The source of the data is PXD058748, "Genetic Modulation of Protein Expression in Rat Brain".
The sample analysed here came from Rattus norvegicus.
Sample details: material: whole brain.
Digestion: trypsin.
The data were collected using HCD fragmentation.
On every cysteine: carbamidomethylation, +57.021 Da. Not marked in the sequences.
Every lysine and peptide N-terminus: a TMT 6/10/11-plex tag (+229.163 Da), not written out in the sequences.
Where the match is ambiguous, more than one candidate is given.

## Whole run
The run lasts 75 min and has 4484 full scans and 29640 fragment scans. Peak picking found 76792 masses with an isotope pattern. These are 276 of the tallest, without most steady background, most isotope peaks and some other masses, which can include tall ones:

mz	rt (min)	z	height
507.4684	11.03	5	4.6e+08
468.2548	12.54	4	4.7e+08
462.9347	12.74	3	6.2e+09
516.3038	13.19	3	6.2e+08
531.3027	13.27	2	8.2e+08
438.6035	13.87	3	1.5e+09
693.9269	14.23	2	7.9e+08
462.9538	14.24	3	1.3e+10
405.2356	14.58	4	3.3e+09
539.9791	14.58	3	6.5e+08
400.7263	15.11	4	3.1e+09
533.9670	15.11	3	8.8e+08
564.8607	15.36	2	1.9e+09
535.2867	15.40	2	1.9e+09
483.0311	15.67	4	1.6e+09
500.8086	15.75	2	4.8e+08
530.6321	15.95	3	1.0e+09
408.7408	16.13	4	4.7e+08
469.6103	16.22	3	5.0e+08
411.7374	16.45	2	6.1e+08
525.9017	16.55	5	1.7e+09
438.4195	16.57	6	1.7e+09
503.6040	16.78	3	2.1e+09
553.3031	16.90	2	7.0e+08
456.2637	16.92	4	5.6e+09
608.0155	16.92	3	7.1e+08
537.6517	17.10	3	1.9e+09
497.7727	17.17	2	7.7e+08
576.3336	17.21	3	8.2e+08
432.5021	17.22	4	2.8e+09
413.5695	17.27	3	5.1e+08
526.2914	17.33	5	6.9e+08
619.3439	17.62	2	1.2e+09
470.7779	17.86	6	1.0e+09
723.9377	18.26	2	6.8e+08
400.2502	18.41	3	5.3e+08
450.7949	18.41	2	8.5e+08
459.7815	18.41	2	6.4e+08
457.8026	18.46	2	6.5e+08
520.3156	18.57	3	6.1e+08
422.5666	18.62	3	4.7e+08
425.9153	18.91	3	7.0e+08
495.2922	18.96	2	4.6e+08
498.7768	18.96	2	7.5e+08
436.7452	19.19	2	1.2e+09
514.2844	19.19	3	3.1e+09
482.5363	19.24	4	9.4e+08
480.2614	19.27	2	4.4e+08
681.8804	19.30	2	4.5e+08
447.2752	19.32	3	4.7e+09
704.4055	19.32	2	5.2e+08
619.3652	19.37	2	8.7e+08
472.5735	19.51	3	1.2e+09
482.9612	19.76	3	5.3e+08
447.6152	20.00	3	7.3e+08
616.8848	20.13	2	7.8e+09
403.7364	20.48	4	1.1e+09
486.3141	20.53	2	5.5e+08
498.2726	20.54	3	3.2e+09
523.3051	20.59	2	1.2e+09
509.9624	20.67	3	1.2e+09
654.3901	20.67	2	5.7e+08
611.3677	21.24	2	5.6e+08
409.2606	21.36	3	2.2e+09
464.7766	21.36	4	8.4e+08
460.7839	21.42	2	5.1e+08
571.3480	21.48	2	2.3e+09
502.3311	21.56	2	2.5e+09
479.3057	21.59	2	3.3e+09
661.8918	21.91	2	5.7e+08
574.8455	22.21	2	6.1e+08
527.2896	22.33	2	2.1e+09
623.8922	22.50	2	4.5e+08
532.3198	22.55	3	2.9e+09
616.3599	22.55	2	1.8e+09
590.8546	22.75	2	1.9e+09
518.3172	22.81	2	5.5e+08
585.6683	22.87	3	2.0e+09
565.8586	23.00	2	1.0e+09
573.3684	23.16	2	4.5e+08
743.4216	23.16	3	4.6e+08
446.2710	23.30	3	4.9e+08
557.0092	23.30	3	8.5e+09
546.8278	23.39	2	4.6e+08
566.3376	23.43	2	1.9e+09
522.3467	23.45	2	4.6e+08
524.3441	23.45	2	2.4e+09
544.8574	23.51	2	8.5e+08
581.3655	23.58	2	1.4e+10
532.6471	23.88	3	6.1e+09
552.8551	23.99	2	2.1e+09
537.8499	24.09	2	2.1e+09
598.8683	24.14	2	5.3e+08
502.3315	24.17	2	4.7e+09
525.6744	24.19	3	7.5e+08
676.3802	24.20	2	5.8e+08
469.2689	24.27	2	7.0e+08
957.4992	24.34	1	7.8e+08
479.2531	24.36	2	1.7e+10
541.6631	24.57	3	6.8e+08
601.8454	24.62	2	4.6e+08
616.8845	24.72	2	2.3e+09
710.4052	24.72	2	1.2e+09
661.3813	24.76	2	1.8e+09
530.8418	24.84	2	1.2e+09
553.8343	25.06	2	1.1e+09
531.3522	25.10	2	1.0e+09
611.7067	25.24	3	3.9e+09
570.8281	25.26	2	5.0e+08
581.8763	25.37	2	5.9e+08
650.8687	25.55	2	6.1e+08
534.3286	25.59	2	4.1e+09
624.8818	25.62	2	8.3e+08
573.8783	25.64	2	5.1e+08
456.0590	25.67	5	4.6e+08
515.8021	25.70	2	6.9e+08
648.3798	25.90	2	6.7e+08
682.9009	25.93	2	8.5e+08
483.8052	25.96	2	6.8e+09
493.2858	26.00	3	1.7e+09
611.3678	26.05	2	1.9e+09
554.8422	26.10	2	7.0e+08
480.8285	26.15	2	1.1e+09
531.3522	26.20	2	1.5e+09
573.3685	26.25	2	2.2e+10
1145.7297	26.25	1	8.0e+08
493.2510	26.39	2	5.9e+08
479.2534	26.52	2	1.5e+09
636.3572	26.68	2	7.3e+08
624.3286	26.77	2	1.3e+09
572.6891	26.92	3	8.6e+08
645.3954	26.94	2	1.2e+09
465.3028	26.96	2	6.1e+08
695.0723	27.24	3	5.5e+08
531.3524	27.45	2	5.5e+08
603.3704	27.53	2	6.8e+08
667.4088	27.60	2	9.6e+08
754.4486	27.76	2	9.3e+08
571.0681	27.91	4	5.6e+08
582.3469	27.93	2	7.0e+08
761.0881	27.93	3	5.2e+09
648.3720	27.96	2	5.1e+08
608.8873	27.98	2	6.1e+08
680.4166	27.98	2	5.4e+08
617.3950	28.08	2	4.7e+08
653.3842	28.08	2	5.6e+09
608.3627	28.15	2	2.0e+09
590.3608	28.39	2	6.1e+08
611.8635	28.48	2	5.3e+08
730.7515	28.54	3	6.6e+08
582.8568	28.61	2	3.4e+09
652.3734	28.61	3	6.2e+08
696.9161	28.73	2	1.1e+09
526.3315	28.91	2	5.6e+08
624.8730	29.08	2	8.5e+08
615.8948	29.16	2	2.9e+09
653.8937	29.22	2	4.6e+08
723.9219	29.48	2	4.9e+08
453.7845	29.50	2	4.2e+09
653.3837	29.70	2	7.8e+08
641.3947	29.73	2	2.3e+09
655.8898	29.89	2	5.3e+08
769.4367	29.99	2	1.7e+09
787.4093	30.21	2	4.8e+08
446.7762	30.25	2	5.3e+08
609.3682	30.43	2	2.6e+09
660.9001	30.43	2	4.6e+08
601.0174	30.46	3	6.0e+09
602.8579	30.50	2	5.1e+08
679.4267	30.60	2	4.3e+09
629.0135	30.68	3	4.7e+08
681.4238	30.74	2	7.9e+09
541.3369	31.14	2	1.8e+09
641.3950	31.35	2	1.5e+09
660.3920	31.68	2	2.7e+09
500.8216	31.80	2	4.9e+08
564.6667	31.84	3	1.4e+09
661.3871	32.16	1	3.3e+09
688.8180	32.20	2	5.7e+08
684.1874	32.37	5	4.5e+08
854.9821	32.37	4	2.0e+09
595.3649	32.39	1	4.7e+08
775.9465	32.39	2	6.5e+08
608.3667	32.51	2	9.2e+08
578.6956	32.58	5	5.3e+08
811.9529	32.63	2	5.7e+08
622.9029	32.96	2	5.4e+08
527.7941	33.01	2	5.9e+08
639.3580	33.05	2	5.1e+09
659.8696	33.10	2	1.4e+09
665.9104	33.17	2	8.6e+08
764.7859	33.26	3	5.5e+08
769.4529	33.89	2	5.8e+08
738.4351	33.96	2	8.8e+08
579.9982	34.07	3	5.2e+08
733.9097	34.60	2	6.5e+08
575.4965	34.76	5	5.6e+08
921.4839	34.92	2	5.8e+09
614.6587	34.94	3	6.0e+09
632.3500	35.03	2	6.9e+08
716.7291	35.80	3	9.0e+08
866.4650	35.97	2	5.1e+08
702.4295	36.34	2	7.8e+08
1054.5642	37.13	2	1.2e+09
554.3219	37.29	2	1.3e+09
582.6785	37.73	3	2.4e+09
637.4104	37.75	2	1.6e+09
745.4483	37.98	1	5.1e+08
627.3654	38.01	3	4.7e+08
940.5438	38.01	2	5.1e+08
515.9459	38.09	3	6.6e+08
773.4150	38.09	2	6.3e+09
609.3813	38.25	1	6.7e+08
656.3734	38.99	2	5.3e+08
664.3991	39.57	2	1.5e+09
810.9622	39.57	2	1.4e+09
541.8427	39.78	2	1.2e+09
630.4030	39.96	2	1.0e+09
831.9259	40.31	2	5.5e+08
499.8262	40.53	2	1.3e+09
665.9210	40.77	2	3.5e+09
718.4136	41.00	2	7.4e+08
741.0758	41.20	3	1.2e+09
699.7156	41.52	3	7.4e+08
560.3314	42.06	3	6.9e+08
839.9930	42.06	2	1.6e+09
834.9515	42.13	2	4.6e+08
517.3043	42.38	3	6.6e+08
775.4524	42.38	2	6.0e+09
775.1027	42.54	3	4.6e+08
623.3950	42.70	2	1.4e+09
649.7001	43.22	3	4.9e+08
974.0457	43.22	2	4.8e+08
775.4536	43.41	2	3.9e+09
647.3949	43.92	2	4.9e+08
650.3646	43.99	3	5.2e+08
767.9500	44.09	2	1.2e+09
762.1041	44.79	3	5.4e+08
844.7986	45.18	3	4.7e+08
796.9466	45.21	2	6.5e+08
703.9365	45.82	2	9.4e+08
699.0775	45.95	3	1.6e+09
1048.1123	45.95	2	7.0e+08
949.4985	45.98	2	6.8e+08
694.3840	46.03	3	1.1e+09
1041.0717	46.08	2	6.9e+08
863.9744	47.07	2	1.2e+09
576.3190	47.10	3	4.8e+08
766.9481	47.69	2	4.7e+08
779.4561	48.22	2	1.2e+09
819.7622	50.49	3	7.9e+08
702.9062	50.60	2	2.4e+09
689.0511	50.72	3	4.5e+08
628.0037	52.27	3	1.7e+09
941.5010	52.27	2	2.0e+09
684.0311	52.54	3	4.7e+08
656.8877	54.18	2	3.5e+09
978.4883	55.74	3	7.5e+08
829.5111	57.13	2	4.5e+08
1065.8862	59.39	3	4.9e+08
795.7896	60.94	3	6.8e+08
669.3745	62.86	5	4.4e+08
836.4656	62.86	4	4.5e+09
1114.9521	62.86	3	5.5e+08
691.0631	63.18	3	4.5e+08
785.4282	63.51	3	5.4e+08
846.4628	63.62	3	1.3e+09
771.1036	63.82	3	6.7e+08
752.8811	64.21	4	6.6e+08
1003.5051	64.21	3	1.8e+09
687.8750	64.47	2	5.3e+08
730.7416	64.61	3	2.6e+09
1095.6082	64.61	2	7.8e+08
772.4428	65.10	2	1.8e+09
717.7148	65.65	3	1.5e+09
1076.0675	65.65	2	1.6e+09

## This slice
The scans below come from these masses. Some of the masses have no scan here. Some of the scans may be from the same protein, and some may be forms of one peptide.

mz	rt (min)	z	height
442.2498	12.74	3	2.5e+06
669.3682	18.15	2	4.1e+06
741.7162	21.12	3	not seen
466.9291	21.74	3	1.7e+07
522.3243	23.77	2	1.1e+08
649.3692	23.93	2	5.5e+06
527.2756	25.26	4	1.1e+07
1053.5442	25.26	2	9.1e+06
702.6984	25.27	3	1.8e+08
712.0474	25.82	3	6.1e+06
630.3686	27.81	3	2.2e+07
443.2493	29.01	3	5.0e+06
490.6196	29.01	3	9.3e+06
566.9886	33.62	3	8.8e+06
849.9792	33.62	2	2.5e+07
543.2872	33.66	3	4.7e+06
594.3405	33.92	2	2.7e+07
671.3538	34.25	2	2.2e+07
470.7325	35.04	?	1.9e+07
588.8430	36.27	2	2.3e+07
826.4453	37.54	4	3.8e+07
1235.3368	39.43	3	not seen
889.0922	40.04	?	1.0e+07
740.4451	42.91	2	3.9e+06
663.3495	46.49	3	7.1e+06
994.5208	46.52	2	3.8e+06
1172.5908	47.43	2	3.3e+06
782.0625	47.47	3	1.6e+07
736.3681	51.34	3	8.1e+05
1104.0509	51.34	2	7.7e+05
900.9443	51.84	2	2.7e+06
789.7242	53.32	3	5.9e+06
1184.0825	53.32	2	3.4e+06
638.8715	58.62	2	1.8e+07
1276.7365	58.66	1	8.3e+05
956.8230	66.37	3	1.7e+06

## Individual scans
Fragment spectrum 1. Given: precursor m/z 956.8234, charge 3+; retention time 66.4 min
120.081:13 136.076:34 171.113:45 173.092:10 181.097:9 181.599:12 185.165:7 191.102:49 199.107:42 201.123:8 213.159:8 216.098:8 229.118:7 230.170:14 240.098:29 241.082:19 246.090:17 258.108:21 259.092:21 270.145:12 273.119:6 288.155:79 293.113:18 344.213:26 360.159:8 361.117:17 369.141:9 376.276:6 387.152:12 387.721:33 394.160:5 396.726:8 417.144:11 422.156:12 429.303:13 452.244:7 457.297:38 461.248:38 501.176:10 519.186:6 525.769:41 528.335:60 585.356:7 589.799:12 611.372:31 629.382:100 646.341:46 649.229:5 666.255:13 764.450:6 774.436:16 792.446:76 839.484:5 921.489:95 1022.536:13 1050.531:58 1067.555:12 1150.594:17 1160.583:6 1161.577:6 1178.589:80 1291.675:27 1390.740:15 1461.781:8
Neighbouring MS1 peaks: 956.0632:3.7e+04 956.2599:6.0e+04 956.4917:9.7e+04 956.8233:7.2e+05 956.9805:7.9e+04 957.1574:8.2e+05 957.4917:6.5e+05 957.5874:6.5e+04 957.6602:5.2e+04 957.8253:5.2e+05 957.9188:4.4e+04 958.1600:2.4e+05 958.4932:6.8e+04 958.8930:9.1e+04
Top candidate: NIATYEEQLVALFGTNMDIVEPTA (99%)
Interpreted peaks:
191.102,y2
288.155,y3
344.213,b1
457.297,b2
528.335,b3
629.382,b4
792.446,b5
921.489,b6
1050.531,b7
1178.589,b8
1291.675,b9
1390.740,b10
1461.781,b11
173.092,y2-H2O
270.145,y3-H2O
611.372,b4-H2O
774.436,b5-H2O
1160.583,b8-H2O
429.303,a2
764.450,a5
1022.536,a7
1150.594,a8
171.113,int VA
181.097,int PT-H2O
185.165,int LV-CO
199.107,int PT
201.123,int DI-CO
213.159,int LV
216.098,int TN
229.118,int DI
240.098,int EQ-H2O
241.082,int EE-H2O
246.090,int NM
258.108,int EQ
259.092,int EE
273.119,int GTN
293.113,int YE
360.159,int MDI
361.117,int NMD
369.141,int EEQ-H2O
387.152,int EEQ
394.160,int TYE
422.156,int YEE
120.081,imm. F
136.076,imm. Y
230.170,tag ion
1161.577,b8-H2O isotope

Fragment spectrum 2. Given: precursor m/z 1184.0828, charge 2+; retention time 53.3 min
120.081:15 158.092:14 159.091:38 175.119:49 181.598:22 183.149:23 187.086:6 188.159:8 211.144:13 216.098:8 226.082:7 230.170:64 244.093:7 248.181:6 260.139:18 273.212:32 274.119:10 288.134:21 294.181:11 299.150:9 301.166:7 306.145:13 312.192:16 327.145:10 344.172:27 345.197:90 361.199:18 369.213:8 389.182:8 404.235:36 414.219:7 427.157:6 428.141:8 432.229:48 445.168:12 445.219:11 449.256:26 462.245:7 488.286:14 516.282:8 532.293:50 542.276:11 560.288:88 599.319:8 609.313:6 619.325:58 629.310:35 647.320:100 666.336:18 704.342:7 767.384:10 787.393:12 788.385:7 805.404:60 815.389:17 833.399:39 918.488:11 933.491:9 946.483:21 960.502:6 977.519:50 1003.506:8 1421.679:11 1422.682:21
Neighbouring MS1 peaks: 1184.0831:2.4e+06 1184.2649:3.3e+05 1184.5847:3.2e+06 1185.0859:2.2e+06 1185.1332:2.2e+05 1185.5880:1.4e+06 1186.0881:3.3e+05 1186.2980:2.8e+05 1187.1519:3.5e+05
Top candidate: DSQSWIGGSNEPLTGFTWR (99%)
Interpreted peaks:
175.119,y1
361.199,y2
462.245,y3
609.313,y4
666.336,y5
767.384,y6
977.519,y8
1421.679,y13
345.197,b1
432.229,b2
560.288,b3
647.320,b4
833.399,b5
946.483,b6
1003.506,b7
158.092,y1-NH3
344.172,y2-NH3
445.219,y3-NH3
960.502,y8-NH3
414.219,b2-H2O
542.276,b3-H2O
629.310,b4-H2O
815.389,b5-H2O
404.235,a2
532.293,a3
619.325,a4
805.404,a5
918.488,a6
183.149,int PL-CO
211.144,int PL
216.098,int SQ
226.082,int NE-H2O
244.093,int NE
260.139,int TW-CO
274.119,int SW
288.134,int TW
294.181,int PLT-H2O
306.145,int TGF
312.192,int PLT
369.213,int PLTG
516.282,int PLTGF
120.081,imm. F
159.091,imm. W
230.170,tag ion

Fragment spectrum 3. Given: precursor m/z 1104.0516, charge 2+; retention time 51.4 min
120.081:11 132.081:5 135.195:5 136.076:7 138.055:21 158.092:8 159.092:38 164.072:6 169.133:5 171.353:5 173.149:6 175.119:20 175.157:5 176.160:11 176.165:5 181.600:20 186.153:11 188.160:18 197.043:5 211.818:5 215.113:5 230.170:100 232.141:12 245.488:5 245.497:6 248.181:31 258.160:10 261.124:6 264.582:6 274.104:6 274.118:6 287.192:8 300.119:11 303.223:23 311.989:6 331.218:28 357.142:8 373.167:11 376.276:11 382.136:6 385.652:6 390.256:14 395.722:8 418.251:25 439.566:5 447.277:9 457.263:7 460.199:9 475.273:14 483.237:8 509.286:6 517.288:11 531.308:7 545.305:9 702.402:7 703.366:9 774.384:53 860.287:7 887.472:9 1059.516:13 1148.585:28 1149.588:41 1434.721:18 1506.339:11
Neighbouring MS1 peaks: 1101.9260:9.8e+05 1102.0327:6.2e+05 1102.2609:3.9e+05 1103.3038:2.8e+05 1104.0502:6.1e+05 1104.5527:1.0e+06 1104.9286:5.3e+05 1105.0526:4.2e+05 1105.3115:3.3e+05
Top candidate: TSGPSDIGDGTSLSWWVGR (99%)
Interpreted peaks:
175.119,y1
232.141,y2
517.288,y4
703.366,y5
1148.585,y10
331.218,b1
418.251,b2
475.273,b3
774.384,b6
887.472,b7
1059.516,b9
158.092,y1-NH3
215.113,y2-NH3
457.263,b3-H2O
303.223,a1
390.256,a2
447.277,a3
274.104,int DGT
300.119,int PSD
357.142,int GPSD
460.199,int SWW
159.092,imm. W
230.170,tag ion

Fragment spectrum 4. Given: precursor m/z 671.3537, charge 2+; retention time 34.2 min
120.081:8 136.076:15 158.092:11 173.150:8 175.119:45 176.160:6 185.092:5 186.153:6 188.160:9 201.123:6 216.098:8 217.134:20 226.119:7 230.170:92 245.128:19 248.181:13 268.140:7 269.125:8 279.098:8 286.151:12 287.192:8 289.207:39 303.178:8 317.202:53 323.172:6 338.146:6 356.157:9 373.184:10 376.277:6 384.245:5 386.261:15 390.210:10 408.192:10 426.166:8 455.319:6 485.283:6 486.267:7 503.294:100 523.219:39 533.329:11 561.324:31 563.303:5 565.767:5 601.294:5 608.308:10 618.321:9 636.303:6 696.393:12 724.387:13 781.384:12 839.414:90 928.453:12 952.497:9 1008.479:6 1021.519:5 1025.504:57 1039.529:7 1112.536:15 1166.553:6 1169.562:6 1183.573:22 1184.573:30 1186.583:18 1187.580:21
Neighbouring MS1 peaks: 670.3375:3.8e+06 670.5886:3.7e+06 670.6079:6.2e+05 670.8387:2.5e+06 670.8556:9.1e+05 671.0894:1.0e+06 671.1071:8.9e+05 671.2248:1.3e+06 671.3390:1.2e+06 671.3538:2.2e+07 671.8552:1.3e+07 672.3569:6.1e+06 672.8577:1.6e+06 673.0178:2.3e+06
Top candidate: SPFYDLSQR (99%)
Interpreted peaks:
175.119,y1
303.178,y2
390.210,y3
503.294,y4
618.321,y5
781.384,y6
928.453,y7
1025.504,y8
317.202,b1
561.324,b3
724.387,b4
839.414,b5
952.497,b6
1039.529,b7
158.092,y1-NH3
286.151,y2-NH3
373.184,y3-NH3
485.283,y4-H2O
486.267,y4-NH3
601.294,y5-NH3
1008.479,y8-NH3
1021.519,b7-H2O
289.207,a1
386.261,a2
533.329,a3
696.393,a4
201.123,int LS
216.098,int SQ
217.134,int PF-CO
245.128,int PF
279.098,int YD
408.192,int PFY
426.166,int FYD
523.219,int PFYD
636.303,int PFYDL
120.081,imm. F
136.076,imm. Y
230.170,tag ion

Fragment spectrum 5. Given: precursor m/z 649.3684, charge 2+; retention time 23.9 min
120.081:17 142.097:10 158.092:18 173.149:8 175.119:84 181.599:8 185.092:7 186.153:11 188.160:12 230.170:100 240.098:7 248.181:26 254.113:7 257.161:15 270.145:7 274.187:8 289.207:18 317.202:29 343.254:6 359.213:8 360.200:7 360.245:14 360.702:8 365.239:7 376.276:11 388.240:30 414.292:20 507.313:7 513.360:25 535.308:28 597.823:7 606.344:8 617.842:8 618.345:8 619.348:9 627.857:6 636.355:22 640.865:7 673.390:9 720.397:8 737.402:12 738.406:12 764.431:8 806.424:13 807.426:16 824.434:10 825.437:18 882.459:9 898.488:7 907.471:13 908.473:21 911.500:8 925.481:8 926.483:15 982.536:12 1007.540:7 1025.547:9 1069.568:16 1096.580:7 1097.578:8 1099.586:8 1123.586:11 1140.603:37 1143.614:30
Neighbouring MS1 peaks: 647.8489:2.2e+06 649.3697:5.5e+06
Top candidate: SAFTTSTVVR (99%)
Interpreted peaks:
175.119,y1
274.187,y2
317.202,b1
388.240,b2
535.308,b3
636.355,b4
737.402,b5
824.434,b6
925.481,b7
158.092,y1-NH3
257.161,y2-NH3
618.345,b4-H2O
806.424,b6-H2O
907.471,b7-H2O
289.207,a1
360.245,a2
507.313,a3
120.081,imm. F
230.170,tag ion

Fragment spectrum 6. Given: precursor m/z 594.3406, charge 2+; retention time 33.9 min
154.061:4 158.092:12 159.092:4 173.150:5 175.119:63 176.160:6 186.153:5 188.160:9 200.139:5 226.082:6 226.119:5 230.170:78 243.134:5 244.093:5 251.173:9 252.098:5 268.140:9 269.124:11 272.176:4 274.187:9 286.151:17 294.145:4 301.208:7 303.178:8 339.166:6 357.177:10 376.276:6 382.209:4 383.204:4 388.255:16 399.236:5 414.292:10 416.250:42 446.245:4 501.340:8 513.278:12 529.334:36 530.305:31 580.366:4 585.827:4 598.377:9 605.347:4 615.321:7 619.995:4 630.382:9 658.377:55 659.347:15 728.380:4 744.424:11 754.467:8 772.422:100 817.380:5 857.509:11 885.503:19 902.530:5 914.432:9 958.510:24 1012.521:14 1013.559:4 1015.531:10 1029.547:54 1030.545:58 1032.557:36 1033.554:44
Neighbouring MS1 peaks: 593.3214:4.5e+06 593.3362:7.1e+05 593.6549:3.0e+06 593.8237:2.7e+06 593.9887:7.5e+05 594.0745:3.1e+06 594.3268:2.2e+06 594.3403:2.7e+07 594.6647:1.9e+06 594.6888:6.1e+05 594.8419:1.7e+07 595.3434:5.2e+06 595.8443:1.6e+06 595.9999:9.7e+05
Top candidate: WIENLQR (99%)
Interpreted peaks:
175.119,y1
303.178,y2
530.305,y4
659.347,y5
416.250,b1
529.334,b2
658.377,b3
772.422,b4
885.503,b5
1013.559,b6
158.092,y1-NH3
286.151,y2-NH3
399.236,y3-NH3
513.278,y4-NH3
388.255,a1
501.340,a2
630.382,a3
744.424,a4
857.509,a5
585.827,parent-NH3^2+
226.082,int EN-H2O
243.134,int IE
244.093,int EN
339.166,int IEN-H2O
357.177,int IEN
159.092,imm. W
230.170,tag ion
Likely interfering peptide: ALPSVGLPSDQSPQR, charge 3, m/z 594.33; its peaks: b2 414.292, b4 598.377, y5 615.321, b6 754.467, y7 817.380, y8 914.432

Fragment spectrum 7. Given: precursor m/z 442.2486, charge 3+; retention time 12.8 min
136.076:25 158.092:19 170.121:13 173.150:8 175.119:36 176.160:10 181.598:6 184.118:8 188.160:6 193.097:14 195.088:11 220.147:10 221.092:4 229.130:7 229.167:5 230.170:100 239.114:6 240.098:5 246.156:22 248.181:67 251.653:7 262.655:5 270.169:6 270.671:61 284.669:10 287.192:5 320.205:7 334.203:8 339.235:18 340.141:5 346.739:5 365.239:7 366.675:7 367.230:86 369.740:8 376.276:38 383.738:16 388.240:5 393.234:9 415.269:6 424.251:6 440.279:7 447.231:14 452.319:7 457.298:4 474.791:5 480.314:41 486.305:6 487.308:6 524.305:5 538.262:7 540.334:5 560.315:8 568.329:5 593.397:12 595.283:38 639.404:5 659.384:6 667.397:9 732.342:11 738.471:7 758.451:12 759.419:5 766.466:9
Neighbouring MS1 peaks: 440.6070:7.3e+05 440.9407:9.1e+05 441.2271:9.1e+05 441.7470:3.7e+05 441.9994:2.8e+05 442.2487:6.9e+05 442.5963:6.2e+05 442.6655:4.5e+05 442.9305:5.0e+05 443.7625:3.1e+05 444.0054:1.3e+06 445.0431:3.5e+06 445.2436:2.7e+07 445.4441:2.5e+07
Top candidate: HLLHGYEAR (99%)
Interpreted peaks:
175.119,y1
246.156,y2
538.262,y4
595.283,y5
732.342,y6
366.675,y6^2+
367.230,b1
184.118,b1^2+
480.314,b2
593.397,b3
158.092,y1-NH3
229.130,y2-NH3
339.235,a1
452.319,a2
136.076,imm. Y
230.170,tag ion

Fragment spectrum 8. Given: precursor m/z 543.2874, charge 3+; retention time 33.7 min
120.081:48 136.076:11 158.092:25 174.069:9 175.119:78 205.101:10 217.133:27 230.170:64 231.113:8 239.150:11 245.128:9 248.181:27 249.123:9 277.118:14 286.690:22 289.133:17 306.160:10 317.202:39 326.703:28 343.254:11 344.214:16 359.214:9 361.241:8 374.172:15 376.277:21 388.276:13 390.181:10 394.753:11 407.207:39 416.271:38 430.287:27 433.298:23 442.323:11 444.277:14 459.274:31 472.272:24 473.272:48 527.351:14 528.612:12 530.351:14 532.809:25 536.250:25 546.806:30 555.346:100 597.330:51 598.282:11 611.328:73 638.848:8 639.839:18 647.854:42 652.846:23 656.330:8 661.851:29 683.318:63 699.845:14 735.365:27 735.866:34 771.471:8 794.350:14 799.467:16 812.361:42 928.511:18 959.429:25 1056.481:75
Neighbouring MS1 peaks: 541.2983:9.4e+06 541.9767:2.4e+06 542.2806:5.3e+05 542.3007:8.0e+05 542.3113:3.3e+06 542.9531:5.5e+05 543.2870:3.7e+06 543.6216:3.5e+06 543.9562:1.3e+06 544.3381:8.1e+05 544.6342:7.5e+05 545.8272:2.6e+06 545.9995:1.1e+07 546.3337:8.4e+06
Top candidate: SVRPFEFETMR (99%)
Interpreted peaks:
175.119,y1
306.160,y2
407.207,y3
536.250,y4
683.318,y5
812.361,y6
959.429,y7
1056.481,y8
656.330,y10^2+
317.202,b1
416.271,b2
286.690,b3^2+
473.272,b6^2+
546.806,b7^2+
611.328,b8^2+
661.851,b9^2+
158.092,y1-NH3
289.133,y2-NH3
390.181,y3-NH3
794.350,y6-H2O
598.282,y9-NH3^2+
555.346,b3-NH3
326.703,b4-NH3^2+
799.467,b5-NH3
928.511,b6-NH3
652.846,b9-H2O^2+
388.276,a2
217.133,int PF-CO
245.128,int PF
249.123,int FE-CO
277.118,int FE
374.172,int PFE
120.081,imm. F
230.170,tag ion

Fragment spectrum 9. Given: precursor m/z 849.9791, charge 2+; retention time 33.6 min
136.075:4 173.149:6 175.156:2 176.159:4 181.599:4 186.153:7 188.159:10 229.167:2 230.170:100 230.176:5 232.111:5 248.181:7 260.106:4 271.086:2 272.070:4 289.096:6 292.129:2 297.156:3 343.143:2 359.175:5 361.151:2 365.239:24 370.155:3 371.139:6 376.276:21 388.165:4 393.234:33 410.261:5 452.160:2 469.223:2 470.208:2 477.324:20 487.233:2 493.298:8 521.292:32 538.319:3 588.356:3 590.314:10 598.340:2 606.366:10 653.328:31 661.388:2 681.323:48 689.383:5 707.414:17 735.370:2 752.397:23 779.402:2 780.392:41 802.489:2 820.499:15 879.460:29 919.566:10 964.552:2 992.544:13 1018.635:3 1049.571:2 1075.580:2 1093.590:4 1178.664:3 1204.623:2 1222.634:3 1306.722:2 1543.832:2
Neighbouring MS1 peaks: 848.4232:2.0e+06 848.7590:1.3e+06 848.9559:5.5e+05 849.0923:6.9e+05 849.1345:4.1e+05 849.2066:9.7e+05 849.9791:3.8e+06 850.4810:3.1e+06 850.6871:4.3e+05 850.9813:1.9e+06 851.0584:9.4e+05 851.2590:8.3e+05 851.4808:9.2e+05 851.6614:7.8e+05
Top candidate: YQCVVLTETK (99%)
Interpreted peaks:
376.276,y1
477.324,y2
606.366,y3
707.414,y4
820.499,y5
919.566,y6
1018.635,y7
1178.664,y8
1306.722,y9
393.234,b1
521.292,b2
681.323,b3
780.392,b4
879.460,b5
992.544,b6
1093.590,b7
1222.634,b8
588.356,y3-H2O
802.489,y5-H2O
1075.580,b7-H2O
1204.623,b8-H2O
365.239,a1
493.298,a2
653.328,a3
752.397,a4
964.552,a6
232.111,int CV-CO
260.106,int CV
289.096,int QC
359.175,int CVV
388.165,int QCV
487.233,int QCVV
136.075,imm. Y
230.170,tag ion

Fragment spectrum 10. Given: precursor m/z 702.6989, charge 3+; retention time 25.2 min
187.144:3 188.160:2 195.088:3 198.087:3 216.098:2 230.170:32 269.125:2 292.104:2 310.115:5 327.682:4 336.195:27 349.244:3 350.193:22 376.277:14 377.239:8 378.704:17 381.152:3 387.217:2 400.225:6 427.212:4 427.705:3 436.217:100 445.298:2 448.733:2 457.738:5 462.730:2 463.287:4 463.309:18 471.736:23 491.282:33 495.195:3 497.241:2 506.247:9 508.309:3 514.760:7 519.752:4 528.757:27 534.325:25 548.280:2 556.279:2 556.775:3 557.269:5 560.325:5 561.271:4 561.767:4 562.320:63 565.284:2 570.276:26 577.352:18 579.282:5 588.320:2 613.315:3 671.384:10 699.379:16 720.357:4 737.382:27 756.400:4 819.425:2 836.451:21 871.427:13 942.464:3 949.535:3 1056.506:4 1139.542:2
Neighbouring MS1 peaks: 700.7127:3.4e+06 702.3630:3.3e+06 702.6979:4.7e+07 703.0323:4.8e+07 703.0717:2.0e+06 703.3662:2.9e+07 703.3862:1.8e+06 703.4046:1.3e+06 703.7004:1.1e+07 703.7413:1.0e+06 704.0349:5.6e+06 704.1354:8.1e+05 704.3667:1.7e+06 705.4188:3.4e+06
Top candidate: FNAHGDANTIVCNSK (99%)
Interpreted peaks:
376.277,y1
463.309,y2
577.352,y3
737.382,y4
836.451,y5
949.535,y6
377.239,b1
491.282,b2
562.320,b3
699.379,b4
350.193,b4^2+
756.400,b5
378.704,b5^2+
871.427,b6
436.217,b6^2+
942.464,b7
471.736,b7^2+
1056.506,b8
528.757,b8^2+
579.282,b9^2+
445.298,y2-H2O
560.325,y3-NH3
720.357,y4-NH3
819.425,y5-NH3
427.212,b6-H2O^2+
427.705,b6-NH3^2+
462.730,b7-H2O^2+
519.752,b8-H2O^2+
1139.542,b9-H2O
570.276,b9-H2O^2+
349.244,a1
463.287,a2
534.325,a3
671.384,a4
195.088,int HG
198.087,int NT-H2O
216.098,int NT
310.115,int HGD
381.152,int AHGD
230.170,tag ion

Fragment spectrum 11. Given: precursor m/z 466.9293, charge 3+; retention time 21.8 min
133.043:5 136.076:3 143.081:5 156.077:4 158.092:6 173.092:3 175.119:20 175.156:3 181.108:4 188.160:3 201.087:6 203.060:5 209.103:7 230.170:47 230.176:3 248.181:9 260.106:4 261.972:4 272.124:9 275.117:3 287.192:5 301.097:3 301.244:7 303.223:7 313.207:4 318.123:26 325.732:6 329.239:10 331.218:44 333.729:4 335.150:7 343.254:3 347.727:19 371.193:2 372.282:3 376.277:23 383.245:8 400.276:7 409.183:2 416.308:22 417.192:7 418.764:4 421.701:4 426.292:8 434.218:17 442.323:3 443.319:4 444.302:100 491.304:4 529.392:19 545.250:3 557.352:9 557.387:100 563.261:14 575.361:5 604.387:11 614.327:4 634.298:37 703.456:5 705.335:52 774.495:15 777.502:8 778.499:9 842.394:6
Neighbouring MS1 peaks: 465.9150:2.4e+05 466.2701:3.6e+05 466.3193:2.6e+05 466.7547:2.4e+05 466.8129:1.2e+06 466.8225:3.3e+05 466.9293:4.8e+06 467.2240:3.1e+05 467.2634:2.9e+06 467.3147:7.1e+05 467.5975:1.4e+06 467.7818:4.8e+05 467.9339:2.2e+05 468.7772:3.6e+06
Top candidate: TLLHAAEVCR (99%)
Interpreted peaks:
175.119,y1
335.150,y2
434.218,y3
563.261,y4
634.298,y5
705.335,y6
842.394,y7
421.701,y7^2+
331.218,b1
444.302,b2
557.387,b3
347.727,b4^2+
383.245,b5^2+
418.764,b6^2+
158.092,y1-NH3
318.123,y2-NH3
417.192,y3-NH3
545.250,y4-H2O
426.292,b2-H2O
303.223,a1
416.308,a2
529.392,a3
143.081,int AA
173.092,int AE-CO
181.108,int HA-CO
201.087,int AE
209.103,int HA
260.106,int VC
272.124,int AAE
371.193,int AAEV
409.183,int HAAE
133.043,imm. C(cam)
230.170,tag ion

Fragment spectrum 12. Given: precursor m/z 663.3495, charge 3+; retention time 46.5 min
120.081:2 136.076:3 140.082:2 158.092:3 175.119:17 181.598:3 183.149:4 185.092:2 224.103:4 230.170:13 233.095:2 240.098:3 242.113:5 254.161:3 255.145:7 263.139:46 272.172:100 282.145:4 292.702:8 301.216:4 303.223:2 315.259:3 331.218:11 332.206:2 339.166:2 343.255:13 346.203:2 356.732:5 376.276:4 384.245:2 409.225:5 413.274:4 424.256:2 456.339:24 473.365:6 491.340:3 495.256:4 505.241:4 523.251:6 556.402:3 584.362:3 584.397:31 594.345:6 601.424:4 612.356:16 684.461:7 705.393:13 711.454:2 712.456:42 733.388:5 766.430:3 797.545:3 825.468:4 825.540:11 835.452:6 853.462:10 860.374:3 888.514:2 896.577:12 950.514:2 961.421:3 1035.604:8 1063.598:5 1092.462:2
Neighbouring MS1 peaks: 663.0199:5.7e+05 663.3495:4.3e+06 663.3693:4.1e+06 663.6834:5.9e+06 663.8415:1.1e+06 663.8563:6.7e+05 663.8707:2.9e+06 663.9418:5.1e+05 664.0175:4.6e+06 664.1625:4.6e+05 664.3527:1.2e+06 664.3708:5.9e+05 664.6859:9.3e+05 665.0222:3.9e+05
Top candidate: LLQQLAMTGTEEGDPR (99%)
Interpreted peaks:
175.119,y1
272.172,y2
860.374,y8
961.421,y9
1092.462,y10
343.255,b1
456.339,b2
584.397,b3
712.456,b4
825.540,b5
896.577,b6
158.092,y1-NH3
254.161,y2-H2O
255.145,y2-NH3
315.259,a1
556.402,a3
684.461,a4
797.545,a5
233.095,int MT
230.170,tag ion

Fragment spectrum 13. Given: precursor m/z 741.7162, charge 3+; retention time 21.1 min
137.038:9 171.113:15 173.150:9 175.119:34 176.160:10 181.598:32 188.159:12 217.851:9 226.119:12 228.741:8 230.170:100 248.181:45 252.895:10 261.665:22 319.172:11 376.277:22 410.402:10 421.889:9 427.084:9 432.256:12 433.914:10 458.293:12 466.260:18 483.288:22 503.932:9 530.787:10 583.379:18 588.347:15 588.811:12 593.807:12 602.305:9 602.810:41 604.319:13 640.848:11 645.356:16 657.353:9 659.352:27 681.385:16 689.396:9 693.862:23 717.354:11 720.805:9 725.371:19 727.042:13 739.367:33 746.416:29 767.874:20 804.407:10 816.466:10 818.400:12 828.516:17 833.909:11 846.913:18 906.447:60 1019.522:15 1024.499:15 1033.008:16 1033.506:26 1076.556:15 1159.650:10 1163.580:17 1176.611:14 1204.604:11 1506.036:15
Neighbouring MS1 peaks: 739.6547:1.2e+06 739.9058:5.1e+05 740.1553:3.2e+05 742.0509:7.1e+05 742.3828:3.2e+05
Top candidate: GGRPTSSSTSGLCGTGVLGSR (99%)
Interpreted peaks:
175.119,y1
319.172,y3
432.256,y4
588.347,y6
689.396,y7
746.416,y8
906.447,y9
1019.522,y10
1076.556,y11
1163.580,y12
530.787,b9^2+
1204.604,b11
602.810,b11^2+
659.352,b12^2+
739.367,b13^2+
767.874,b14^2+
818.400,b15^2+
846.913,b16^2+
483.288,b3-NH3
681.385,b5-NH3
593.807,b11-H2O^2+
1176.611,a11
230.170,tag ion

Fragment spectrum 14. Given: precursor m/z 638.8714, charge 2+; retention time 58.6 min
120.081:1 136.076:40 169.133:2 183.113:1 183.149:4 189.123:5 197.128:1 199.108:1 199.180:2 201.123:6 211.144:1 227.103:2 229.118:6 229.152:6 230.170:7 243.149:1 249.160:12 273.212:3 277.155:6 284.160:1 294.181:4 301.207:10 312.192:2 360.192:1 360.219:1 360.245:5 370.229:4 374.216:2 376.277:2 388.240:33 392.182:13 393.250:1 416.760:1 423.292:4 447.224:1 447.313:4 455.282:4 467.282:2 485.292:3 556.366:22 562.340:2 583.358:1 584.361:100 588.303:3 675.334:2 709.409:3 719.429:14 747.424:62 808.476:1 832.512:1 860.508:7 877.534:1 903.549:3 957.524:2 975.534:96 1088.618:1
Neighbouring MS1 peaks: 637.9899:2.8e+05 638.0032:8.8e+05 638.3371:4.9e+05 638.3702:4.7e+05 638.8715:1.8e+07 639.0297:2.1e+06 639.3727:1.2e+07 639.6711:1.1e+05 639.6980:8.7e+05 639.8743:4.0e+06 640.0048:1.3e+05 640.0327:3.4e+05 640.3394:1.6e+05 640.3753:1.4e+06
Top candidate: ASPVYLDILG (99%)
Interpreted peaks:
189.123,y2
301.207,b1
388.240,b2
485.292,b3
584.361,b4
747.424,b5
860.508,b6
975.534,b7
1088.618,b8
370.229,b2-H2O
467.282,b3-H2O
957.524,b7-H2O
273.212,a1
360.245,a2
556.366,a4
719.429,a5
832.512,a6
169.133,int PV-CO
197.128,int PV
201.123,int LD-CO
229.118,int LD
249.160,int YL-CO
277.155,int YL
284.160,int SPV
360.192,int PVY
392.182,int YLD
447.224,int SPVY
588.303,int PVYLD
136.076,imm. Y
230.170,tag ion

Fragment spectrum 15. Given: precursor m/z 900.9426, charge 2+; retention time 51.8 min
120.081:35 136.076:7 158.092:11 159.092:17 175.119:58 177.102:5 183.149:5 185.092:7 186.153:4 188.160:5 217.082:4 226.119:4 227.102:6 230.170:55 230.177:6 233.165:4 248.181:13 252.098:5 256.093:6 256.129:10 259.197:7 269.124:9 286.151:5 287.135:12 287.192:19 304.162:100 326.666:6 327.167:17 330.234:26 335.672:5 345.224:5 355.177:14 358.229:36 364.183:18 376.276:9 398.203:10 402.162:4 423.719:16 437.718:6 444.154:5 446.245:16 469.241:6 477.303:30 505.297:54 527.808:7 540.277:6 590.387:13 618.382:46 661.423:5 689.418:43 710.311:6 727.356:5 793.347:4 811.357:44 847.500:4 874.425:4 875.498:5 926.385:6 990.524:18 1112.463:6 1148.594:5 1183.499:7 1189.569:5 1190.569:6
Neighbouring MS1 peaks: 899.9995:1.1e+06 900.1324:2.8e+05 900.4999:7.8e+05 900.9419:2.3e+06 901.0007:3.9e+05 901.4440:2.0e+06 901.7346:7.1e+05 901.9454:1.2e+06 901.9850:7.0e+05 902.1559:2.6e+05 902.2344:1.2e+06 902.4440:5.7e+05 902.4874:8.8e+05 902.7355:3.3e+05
Top candidate: GAFLAWDTGFSDER (99%)
Interpreted peaks:
175.119,y1
304.162,y2
710.311,y6
811.357,y7
926.385,y8
1112.463,y9
1183.499,y10
287.192,b1
358.229,b2
505.297,b3
618.382,b4
689.418,b5
875.498,b6
990.524,b7
1148.594,b9
158.092,y1-NH3
286.151,y2-H2O
287.135,y2-NH3
402.162,y3-NH3
793.347,y7-H2O
259.197,a1
330.234,a2
477.303,a3
590.387,a4
661.423,a5
847.500,a6
217.082,int DT
120.081,imm. F
159.092,imm. W
230.170,tag ion

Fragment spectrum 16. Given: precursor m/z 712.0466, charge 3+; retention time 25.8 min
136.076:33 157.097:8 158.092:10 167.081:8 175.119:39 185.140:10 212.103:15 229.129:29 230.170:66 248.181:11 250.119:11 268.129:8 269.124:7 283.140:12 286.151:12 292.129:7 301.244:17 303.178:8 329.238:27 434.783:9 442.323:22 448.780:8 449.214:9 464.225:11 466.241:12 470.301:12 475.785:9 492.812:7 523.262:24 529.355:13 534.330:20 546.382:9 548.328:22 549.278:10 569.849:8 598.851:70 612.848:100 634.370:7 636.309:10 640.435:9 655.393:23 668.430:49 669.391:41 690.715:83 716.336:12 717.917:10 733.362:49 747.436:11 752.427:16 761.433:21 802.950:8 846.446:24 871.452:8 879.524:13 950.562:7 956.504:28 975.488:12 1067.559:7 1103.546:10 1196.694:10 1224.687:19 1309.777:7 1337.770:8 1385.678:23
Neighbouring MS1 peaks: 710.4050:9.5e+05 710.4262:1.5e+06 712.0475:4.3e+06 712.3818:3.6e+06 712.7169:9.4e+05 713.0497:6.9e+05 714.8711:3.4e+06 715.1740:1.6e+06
Top candidate: VLSRPNAQELPSM(+15.99)YQR (99%)
Interpreted peaks:
175.119,y1
303.178,y2
466.241,y3
329.238,b1
442.323,b2
529.355,b3
448.780,b6^2+
548.328,b8^2+
1224.687,b9
612.848,b9^2+
1337.770,b10
669.391,b10^2+
717.917,b11^2+
761.433,b12^2+
158.092,y1-NH3
286.151,y2-NH3
449.214,y3-NH3
549.278,y4-CH4SO
636.309,y5-CH4SO
733.362,y6-CH4SO
846.446,y7-CH4SO
975.488,y8-CH4SO
1103.546,y9-CH4SO
1385.678,y12-CH4SO
716.336,y12-H2O^2+
668.430,b4-NH3
879.524,b6-NH3
950.562,b7-NH3
475.785,b7-NH3^2+
752.427,b12-H2O^2+
301.244,a1
1196.694,a9
1309.777,a10
690.715,parent-CH4SO^3+
212.103,int PN
283.140,int PNA
292.129,int YQ
136.076,imm. Y
230.170,tag ion

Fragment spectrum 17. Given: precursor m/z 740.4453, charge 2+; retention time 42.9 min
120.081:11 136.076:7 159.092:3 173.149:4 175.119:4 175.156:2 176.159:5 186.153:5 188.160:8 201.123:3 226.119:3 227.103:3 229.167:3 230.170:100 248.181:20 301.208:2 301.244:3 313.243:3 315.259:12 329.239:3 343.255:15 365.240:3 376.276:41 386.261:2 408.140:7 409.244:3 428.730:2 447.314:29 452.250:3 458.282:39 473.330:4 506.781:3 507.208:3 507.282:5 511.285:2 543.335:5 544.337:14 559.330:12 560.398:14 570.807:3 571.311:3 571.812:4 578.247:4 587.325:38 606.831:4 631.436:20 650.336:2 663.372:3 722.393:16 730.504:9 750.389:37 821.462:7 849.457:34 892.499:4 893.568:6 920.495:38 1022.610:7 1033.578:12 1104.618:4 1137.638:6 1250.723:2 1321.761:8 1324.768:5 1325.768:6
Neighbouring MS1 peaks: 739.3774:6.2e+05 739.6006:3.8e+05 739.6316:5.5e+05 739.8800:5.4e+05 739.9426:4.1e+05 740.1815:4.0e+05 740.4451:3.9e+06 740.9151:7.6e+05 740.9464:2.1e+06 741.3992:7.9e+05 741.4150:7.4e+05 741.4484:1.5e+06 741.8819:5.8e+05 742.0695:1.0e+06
Top candidate: LDEYVAIAK (99%)
Interpreted peaks:
376.276,y1
447.314,y2
560.398,y3
631.436,y4
730.504,y5
893.568,y6
1022.610,y7
1137.638,y8
343.255,b1
458.282,b2
587.325,b3
750.389,b4
849.457,b5
920.495,b6
1033.578,b7
1104.618,b8
315.259,a1
559.330,a3
722.393,a4
821.462,a5
892.499,a6
408.140,int DEY
507.208,int DEYV
136.076,imm. Y
230.170,tag ion

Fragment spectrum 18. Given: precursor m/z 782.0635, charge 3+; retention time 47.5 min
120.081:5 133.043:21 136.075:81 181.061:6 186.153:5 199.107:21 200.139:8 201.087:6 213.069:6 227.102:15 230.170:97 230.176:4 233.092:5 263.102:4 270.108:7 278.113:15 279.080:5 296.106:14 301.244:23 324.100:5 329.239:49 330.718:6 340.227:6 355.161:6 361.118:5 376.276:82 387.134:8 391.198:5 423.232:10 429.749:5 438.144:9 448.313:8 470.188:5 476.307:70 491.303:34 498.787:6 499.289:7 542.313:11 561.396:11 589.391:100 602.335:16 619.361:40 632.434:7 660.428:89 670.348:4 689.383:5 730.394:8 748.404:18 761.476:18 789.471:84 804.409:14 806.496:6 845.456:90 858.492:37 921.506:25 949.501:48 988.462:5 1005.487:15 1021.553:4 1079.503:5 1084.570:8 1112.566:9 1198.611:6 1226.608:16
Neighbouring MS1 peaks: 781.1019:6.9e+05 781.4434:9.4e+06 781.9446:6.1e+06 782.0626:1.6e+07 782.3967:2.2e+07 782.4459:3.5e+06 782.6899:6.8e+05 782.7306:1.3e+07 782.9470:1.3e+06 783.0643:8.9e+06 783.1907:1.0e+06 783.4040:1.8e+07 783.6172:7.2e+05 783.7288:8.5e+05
Top candidate: VFLAECYNLCPEQDK (99%)
Interpreted peaks:
376.276,y1
491.303,y2
619.361,y3
748.404,y4
845.456,y5
423.232,y5^2+
1005.487,y6
329.239,b1
476.307,b2
589.391,b3
660.428,b4
789.471,b5
949.501,b6
1112.566,b7
1226.608,b8
602.335,y3-NH3
730.394,y4-H2O
988.462,y6-NH3
301.244,a1
448.313,a2
561.396,a3
632.434,a4
761.476,a5
921.506,a6
1084.570,a7
1198.611,a8
199.107,int PE-CO
201.087,int AE
227.102,int PE
278.113,int YN
296.106,int CY-CO
324.100,int CY
355.161,int PEQ
361.118,int AEC
387.134,int CPE
391.198,int YNL
438.144,int CYN
470.188,int PEQD
120.081,imm. F
133.043,imm. C(cam)
136.075,imm. Y
230.170,tag ion

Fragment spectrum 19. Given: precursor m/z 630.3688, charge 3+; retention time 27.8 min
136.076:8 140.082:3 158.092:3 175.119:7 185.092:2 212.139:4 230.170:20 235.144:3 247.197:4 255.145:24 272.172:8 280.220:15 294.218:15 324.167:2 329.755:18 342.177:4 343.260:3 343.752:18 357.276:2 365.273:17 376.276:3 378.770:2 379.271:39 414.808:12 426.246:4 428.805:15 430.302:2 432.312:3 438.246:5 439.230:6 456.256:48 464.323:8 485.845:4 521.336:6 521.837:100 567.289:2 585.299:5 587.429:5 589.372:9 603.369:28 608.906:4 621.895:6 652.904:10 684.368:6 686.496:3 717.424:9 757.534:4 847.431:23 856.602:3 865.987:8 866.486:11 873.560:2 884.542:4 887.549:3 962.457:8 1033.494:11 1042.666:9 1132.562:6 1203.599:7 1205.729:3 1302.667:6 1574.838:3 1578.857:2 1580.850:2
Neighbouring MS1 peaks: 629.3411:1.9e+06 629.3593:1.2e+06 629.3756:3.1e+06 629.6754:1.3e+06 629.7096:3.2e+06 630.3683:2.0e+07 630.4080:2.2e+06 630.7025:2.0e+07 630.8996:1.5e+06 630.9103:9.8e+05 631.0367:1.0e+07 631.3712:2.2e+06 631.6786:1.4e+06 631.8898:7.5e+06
Top candidate: KVAVADYVEPSPR (99%)
Interpreted peaks:
175.119,y1
272.172,y2
456.256,y4
585.299,y5
684.368,y6
847.431,y7
962.457,y8
1033.494,y9
1132.562,y10
1203.599,y11
1302.667,y12
587.429,b1
294.218,b1^2+
686.496,b2
343.752,b2^2+
757.534,b3
379.271,b3^2+
856.602,b4
428.805,b4^2+
464.323,b5^2+
1042.666,b6
521.837,b6^2+
1205.729,b7
603.369,b7^2+
652.904,b8^2+
717.424,b9^2+
158.092,y1-NH3
255.145,y2-NH3
342.177,y3-NH3
438.246,y4-H2O
439.230,y4-NH3
567.289,y5-H2O
185.092,int PS
136.076,imm. Y
230.170,tag ion

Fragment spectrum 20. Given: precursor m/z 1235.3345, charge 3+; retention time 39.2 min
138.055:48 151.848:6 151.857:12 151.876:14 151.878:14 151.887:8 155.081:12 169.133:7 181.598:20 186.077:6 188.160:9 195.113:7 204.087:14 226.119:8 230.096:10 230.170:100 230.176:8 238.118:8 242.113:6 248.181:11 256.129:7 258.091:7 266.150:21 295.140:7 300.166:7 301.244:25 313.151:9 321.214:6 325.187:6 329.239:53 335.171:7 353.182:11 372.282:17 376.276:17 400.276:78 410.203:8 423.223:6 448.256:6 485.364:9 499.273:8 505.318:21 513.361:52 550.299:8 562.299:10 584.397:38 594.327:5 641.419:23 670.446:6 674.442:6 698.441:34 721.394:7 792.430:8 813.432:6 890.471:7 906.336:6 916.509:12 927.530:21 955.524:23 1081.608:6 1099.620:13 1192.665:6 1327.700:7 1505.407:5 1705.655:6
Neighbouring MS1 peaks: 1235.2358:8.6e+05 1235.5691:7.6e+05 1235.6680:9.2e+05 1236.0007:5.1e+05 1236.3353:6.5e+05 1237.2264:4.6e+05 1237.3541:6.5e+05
Top candidate: VALAGGPCPPASGPASGPVPGPPVERPPLATDEK (90%)
Interpreted peaks:
376.276,y1
505.318,y2
721.394,y4
792.430,y5
1099.620,y8
916.509,y15^2+
329.239,b1
400.276,b2
513.361,b3
584.397,b4
641.419,b5
698.441,b6
955.524,b8
1081.608,y8-H2O
301.244,a1
372.282,a2
485.364,a3
670.446,a6
927.530,a8
155.081,int GP
195.113,int PP
226.119,int GPA
230.096,int PC-CO
238.118,int PAS-H2O
242.113,int SGP
256.129,int PAS
258.091,int PC
266.150,int PPA
313.151,int PASG
353.182,int PPAS
410.203,int PPASG
423.223,int PPVE
448.256,int PVPGP
230.170,tag ion

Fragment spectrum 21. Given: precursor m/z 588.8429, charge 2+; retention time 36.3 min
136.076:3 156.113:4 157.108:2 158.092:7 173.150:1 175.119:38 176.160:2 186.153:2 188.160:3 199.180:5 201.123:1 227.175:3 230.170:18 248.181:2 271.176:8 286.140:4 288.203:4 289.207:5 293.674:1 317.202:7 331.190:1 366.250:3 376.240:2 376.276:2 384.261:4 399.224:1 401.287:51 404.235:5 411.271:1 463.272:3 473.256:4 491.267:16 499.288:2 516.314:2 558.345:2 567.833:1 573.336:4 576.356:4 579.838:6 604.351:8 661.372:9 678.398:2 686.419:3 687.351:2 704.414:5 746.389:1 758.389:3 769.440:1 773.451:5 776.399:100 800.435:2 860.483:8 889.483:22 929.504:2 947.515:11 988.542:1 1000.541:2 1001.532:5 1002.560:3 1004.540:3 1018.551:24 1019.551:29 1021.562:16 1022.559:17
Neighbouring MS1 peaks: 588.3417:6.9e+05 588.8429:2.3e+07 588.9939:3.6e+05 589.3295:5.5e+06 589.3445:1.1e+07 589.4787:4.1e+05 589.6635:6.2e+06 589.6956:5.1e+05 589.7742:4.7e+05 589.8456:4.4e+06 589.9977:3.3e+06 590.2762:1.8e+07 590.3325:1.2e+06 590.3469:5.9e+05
Top candidate: SSSLGDLLR (99%)
Interpreted peaks:
175.119,y1
288.203,y2
401.287,y3
516.314,y4
573.336,y5
686.419,y6
773.451,y7
860.483,y8
317.202,b1
404.235,b2
491.267,b3
604.351,b4
661.372,b5
776.399,b6
889.483,b7
1002.560,b8
157.108,y1-H2O
158.092,y1-NH3
271.176,y2-NH3
384.261,y3-NH3
499.288,y4-NH3
473.256,b3-H2O
758.389,b6-H2O
289.207,a1
376.240,a2
463.272,a3
576.356,a4
579.838,parent-H2O^2+
199.180,int LL-CO
201.123,int SL
227.175,int LL
286.140,int LGD
399.224,int LGDL
230.170,tag ion

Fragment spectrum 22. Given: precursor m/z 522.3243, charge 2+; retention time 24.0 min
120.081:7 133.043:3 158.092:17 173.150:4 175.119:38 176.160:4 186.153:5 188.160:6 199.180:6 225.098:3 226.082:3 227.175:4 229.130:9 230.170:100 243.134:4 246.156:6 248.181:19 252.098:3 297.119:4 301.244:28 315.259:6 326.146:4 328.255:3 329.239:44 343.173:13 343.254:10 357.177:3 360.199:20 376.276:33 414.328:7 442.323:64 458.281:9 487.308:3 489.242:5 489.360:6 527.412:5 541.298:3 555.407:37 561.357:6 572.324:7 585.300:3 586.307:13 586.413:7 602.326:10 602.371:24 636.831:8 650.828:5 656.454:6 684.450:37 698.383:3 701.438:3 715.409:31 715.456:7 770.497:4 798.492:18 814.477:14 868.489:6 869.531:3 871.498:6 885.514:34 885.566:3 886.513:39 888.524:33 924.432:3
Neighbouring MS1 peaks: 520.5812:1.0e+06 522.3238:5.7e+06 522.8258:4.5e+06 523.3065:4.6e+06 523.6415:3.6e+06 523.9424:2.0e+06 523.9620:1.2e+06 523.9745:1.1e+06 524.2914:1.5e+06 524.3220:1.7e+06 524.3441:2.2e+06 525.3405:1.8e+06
Top candidate: VLLENAR (99%)
Interpreted peaks:
175.119,y1
246.156,y2
360.199,y3
489.242,y4
602.326,y5
715.409,y6
329.239,b1
442.323,b2
555.407,b3
684.450,b4
798.492,b5
869.531,b6
158.092,y1-NH3
229.130,y2-NH3
343.173,y3-NH3
585.300,y5-NH3
698.383,y6-NH3
301.244,a1
414.328,a2
527.412,a3
656.454,a4
770.497,a5
199.180,int LL-CO
227.175,int LL
243.134,int LE
357.177,int LEN
230.170,tag ion

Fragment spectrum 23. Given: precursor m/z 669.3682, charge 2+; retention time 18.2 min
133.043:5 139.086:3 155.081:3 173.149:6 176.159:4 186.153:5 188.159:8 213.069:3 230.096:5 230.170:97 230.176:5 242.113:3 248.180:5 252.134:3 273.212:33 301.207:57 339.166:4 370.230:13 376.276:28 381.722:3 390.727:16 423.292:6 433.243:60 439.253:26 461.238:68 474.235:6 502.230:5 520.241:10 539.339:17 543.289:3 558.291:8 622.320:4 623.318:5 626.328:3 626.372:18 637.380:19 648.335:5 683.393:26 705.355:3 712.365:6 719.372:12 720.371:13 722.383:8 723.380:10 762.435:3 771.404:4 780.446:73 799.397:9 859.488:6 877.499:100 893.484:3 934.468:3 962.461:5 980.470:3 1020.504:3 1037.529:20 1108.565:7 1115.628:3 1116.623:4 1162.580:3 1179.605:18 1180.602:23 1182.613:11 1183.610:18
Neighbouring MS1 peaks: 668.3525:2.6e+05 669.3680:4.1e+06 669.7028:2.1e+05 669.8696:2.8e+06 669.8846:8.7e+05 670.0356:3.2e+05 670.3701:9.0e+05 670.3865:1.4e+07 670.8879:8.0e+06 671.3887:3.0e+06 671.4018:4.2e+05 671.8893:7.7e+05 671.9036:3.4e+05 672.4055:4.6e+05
Top candidate: ACPPGSYK (99%)
Interpreted peaks:
376.276,y1
539.339,y2
626.372,y3
683.393,y4
780.446,y5
390.727,y5^2+
877.499,y6
439.253,y6^2+
1037.529,y7
301.207,b1
461.238,b2
558.291,b3
712.365,b5
799.397,b6
962.461,b7
762.435,y5-H2O
381.722,y5-H2O^2+
859.488,y6-H2O
1020.504,y7-NH3
273.212,a1
433.243,a2
771.404,a6
934.468,a7
155.081,int PG
242.113,int PGS
252.134,int PPG
339.166,int PPGS
502.230,int PPGSY
133.043,imm. C(cam)
230.170,tag ion

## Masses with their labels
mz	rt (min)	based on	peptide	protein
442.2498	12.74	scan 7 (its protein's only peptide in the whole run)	HLLHGYEAR	Ptpdc1 (rests on one peptide)
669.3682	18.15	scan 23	ACPPGSYK	Ephb3
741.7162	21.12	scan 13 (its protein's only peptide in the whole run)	GGRPTSSSTSGLCGTGVLGSR	Prrc2b (rests on one peptide)
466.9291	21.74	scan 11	TLLHAAEVCR	Fbxo41
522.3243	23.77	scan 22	VLLENAR	Fbxo41
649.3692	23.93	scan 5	SAFTTSTVVR	Grm5
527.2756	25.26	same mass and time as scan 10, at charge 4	FNAHGDANTIVCNSK	Lgals1
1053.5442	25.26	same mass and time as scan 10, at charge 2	FNAHGDANTIVCNSK	Lgals1
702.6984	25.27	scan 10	FNAHGDANTIVCNSK	Lgals1
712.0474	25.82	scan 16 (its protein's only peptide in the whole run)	VLSRPNAQELPSM(+15.99)YQR	Phb2 (rests on one peptide)
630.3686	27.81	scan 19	KVAVADYVEPSPR	Txnrd2
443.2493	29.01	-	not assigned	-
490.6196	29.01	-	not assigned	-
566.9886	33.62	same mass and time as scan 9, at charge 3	YQCVVLTETK	Uba6
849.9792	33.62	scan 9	YQCVVLTETK	Uba6
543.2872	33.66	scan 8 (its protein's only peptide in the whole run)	SVRPFEFETMR	Matrilin-4 (A6JX79) (rests on one peptide)
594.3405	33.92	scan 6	WIENLQR	Syngap1
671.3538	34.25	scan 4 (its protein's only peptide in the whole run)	SPFYDLSQR	Kcnj3 (rests on one peptide)
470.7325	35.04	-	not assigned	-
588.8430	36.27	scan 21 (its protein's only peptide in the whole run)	SSSLGDLLR	Plekho2 (rests on one peptide)
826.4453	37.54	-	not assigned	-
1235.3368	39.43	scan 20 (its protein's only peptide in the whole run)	VALAGGPCPPASGPASGPVPGPPVERPPLATDEK	Fbxl16 (rests on one peptide)
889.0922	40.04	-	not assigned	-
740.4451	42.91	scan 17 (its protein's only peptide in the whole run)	LDEYVAIAK	Rcor3 (rests on one peptide)
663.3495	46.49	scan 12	LLQQLAMTGTEEGDPR	Gapvd1
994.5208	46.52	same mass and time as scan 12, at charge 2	LLQQLAMTGTEEGDPR	Gapvd1
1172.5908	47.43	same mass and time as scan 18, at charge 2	VFLAECYNLCPEQDK	Ntrk2
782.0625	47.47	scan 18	VFLAECYNLCPEQDK	Ntrk2
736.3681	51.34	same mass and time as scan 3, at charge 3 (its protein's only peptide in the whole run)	TSGPSDIGDGTSLSWWVGR	Cntnap3 (rests on one peptide)
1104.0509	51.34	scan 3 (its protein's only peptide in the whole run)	TSGPSDIGDGTSLSWWVGR	Cntnap3 (rests on one peptide)
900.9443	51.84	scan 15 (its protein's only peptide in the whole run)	GAFLAWDTGFSDER	Ctu2 (rests on one peptide)
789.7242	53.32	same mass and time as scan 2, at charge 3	DSQSWIGGSNEPLTGFTWR	Atl2
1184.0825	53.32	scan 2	DSQSWIGGSNEPLTGFTWR	Atl2
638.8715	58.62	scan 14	ASPVYLDILG	Ntrk2
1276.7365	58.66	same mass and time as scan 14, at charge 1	ASPVYLDILG	Ntrk2
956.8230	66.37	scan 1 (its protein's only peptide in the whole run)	NIATYEEQLVALFGTNMDIVEPTA	Prkar2b (rests on one peptide)

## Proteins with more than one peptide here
- Scans 11 and 22: 2 peptides of F-box protein 41 (Fbxo41, A0A0G2K9A9). These scans cover residues 566-575 and 590-596 of its 952 residues.
- Scans 14 and 18: 2 peptides of BDNF/NT-3 growth factors receptor (Ntrk2, Q63604). These scans cover residues 551-565 and 812-821 of its 821 residues.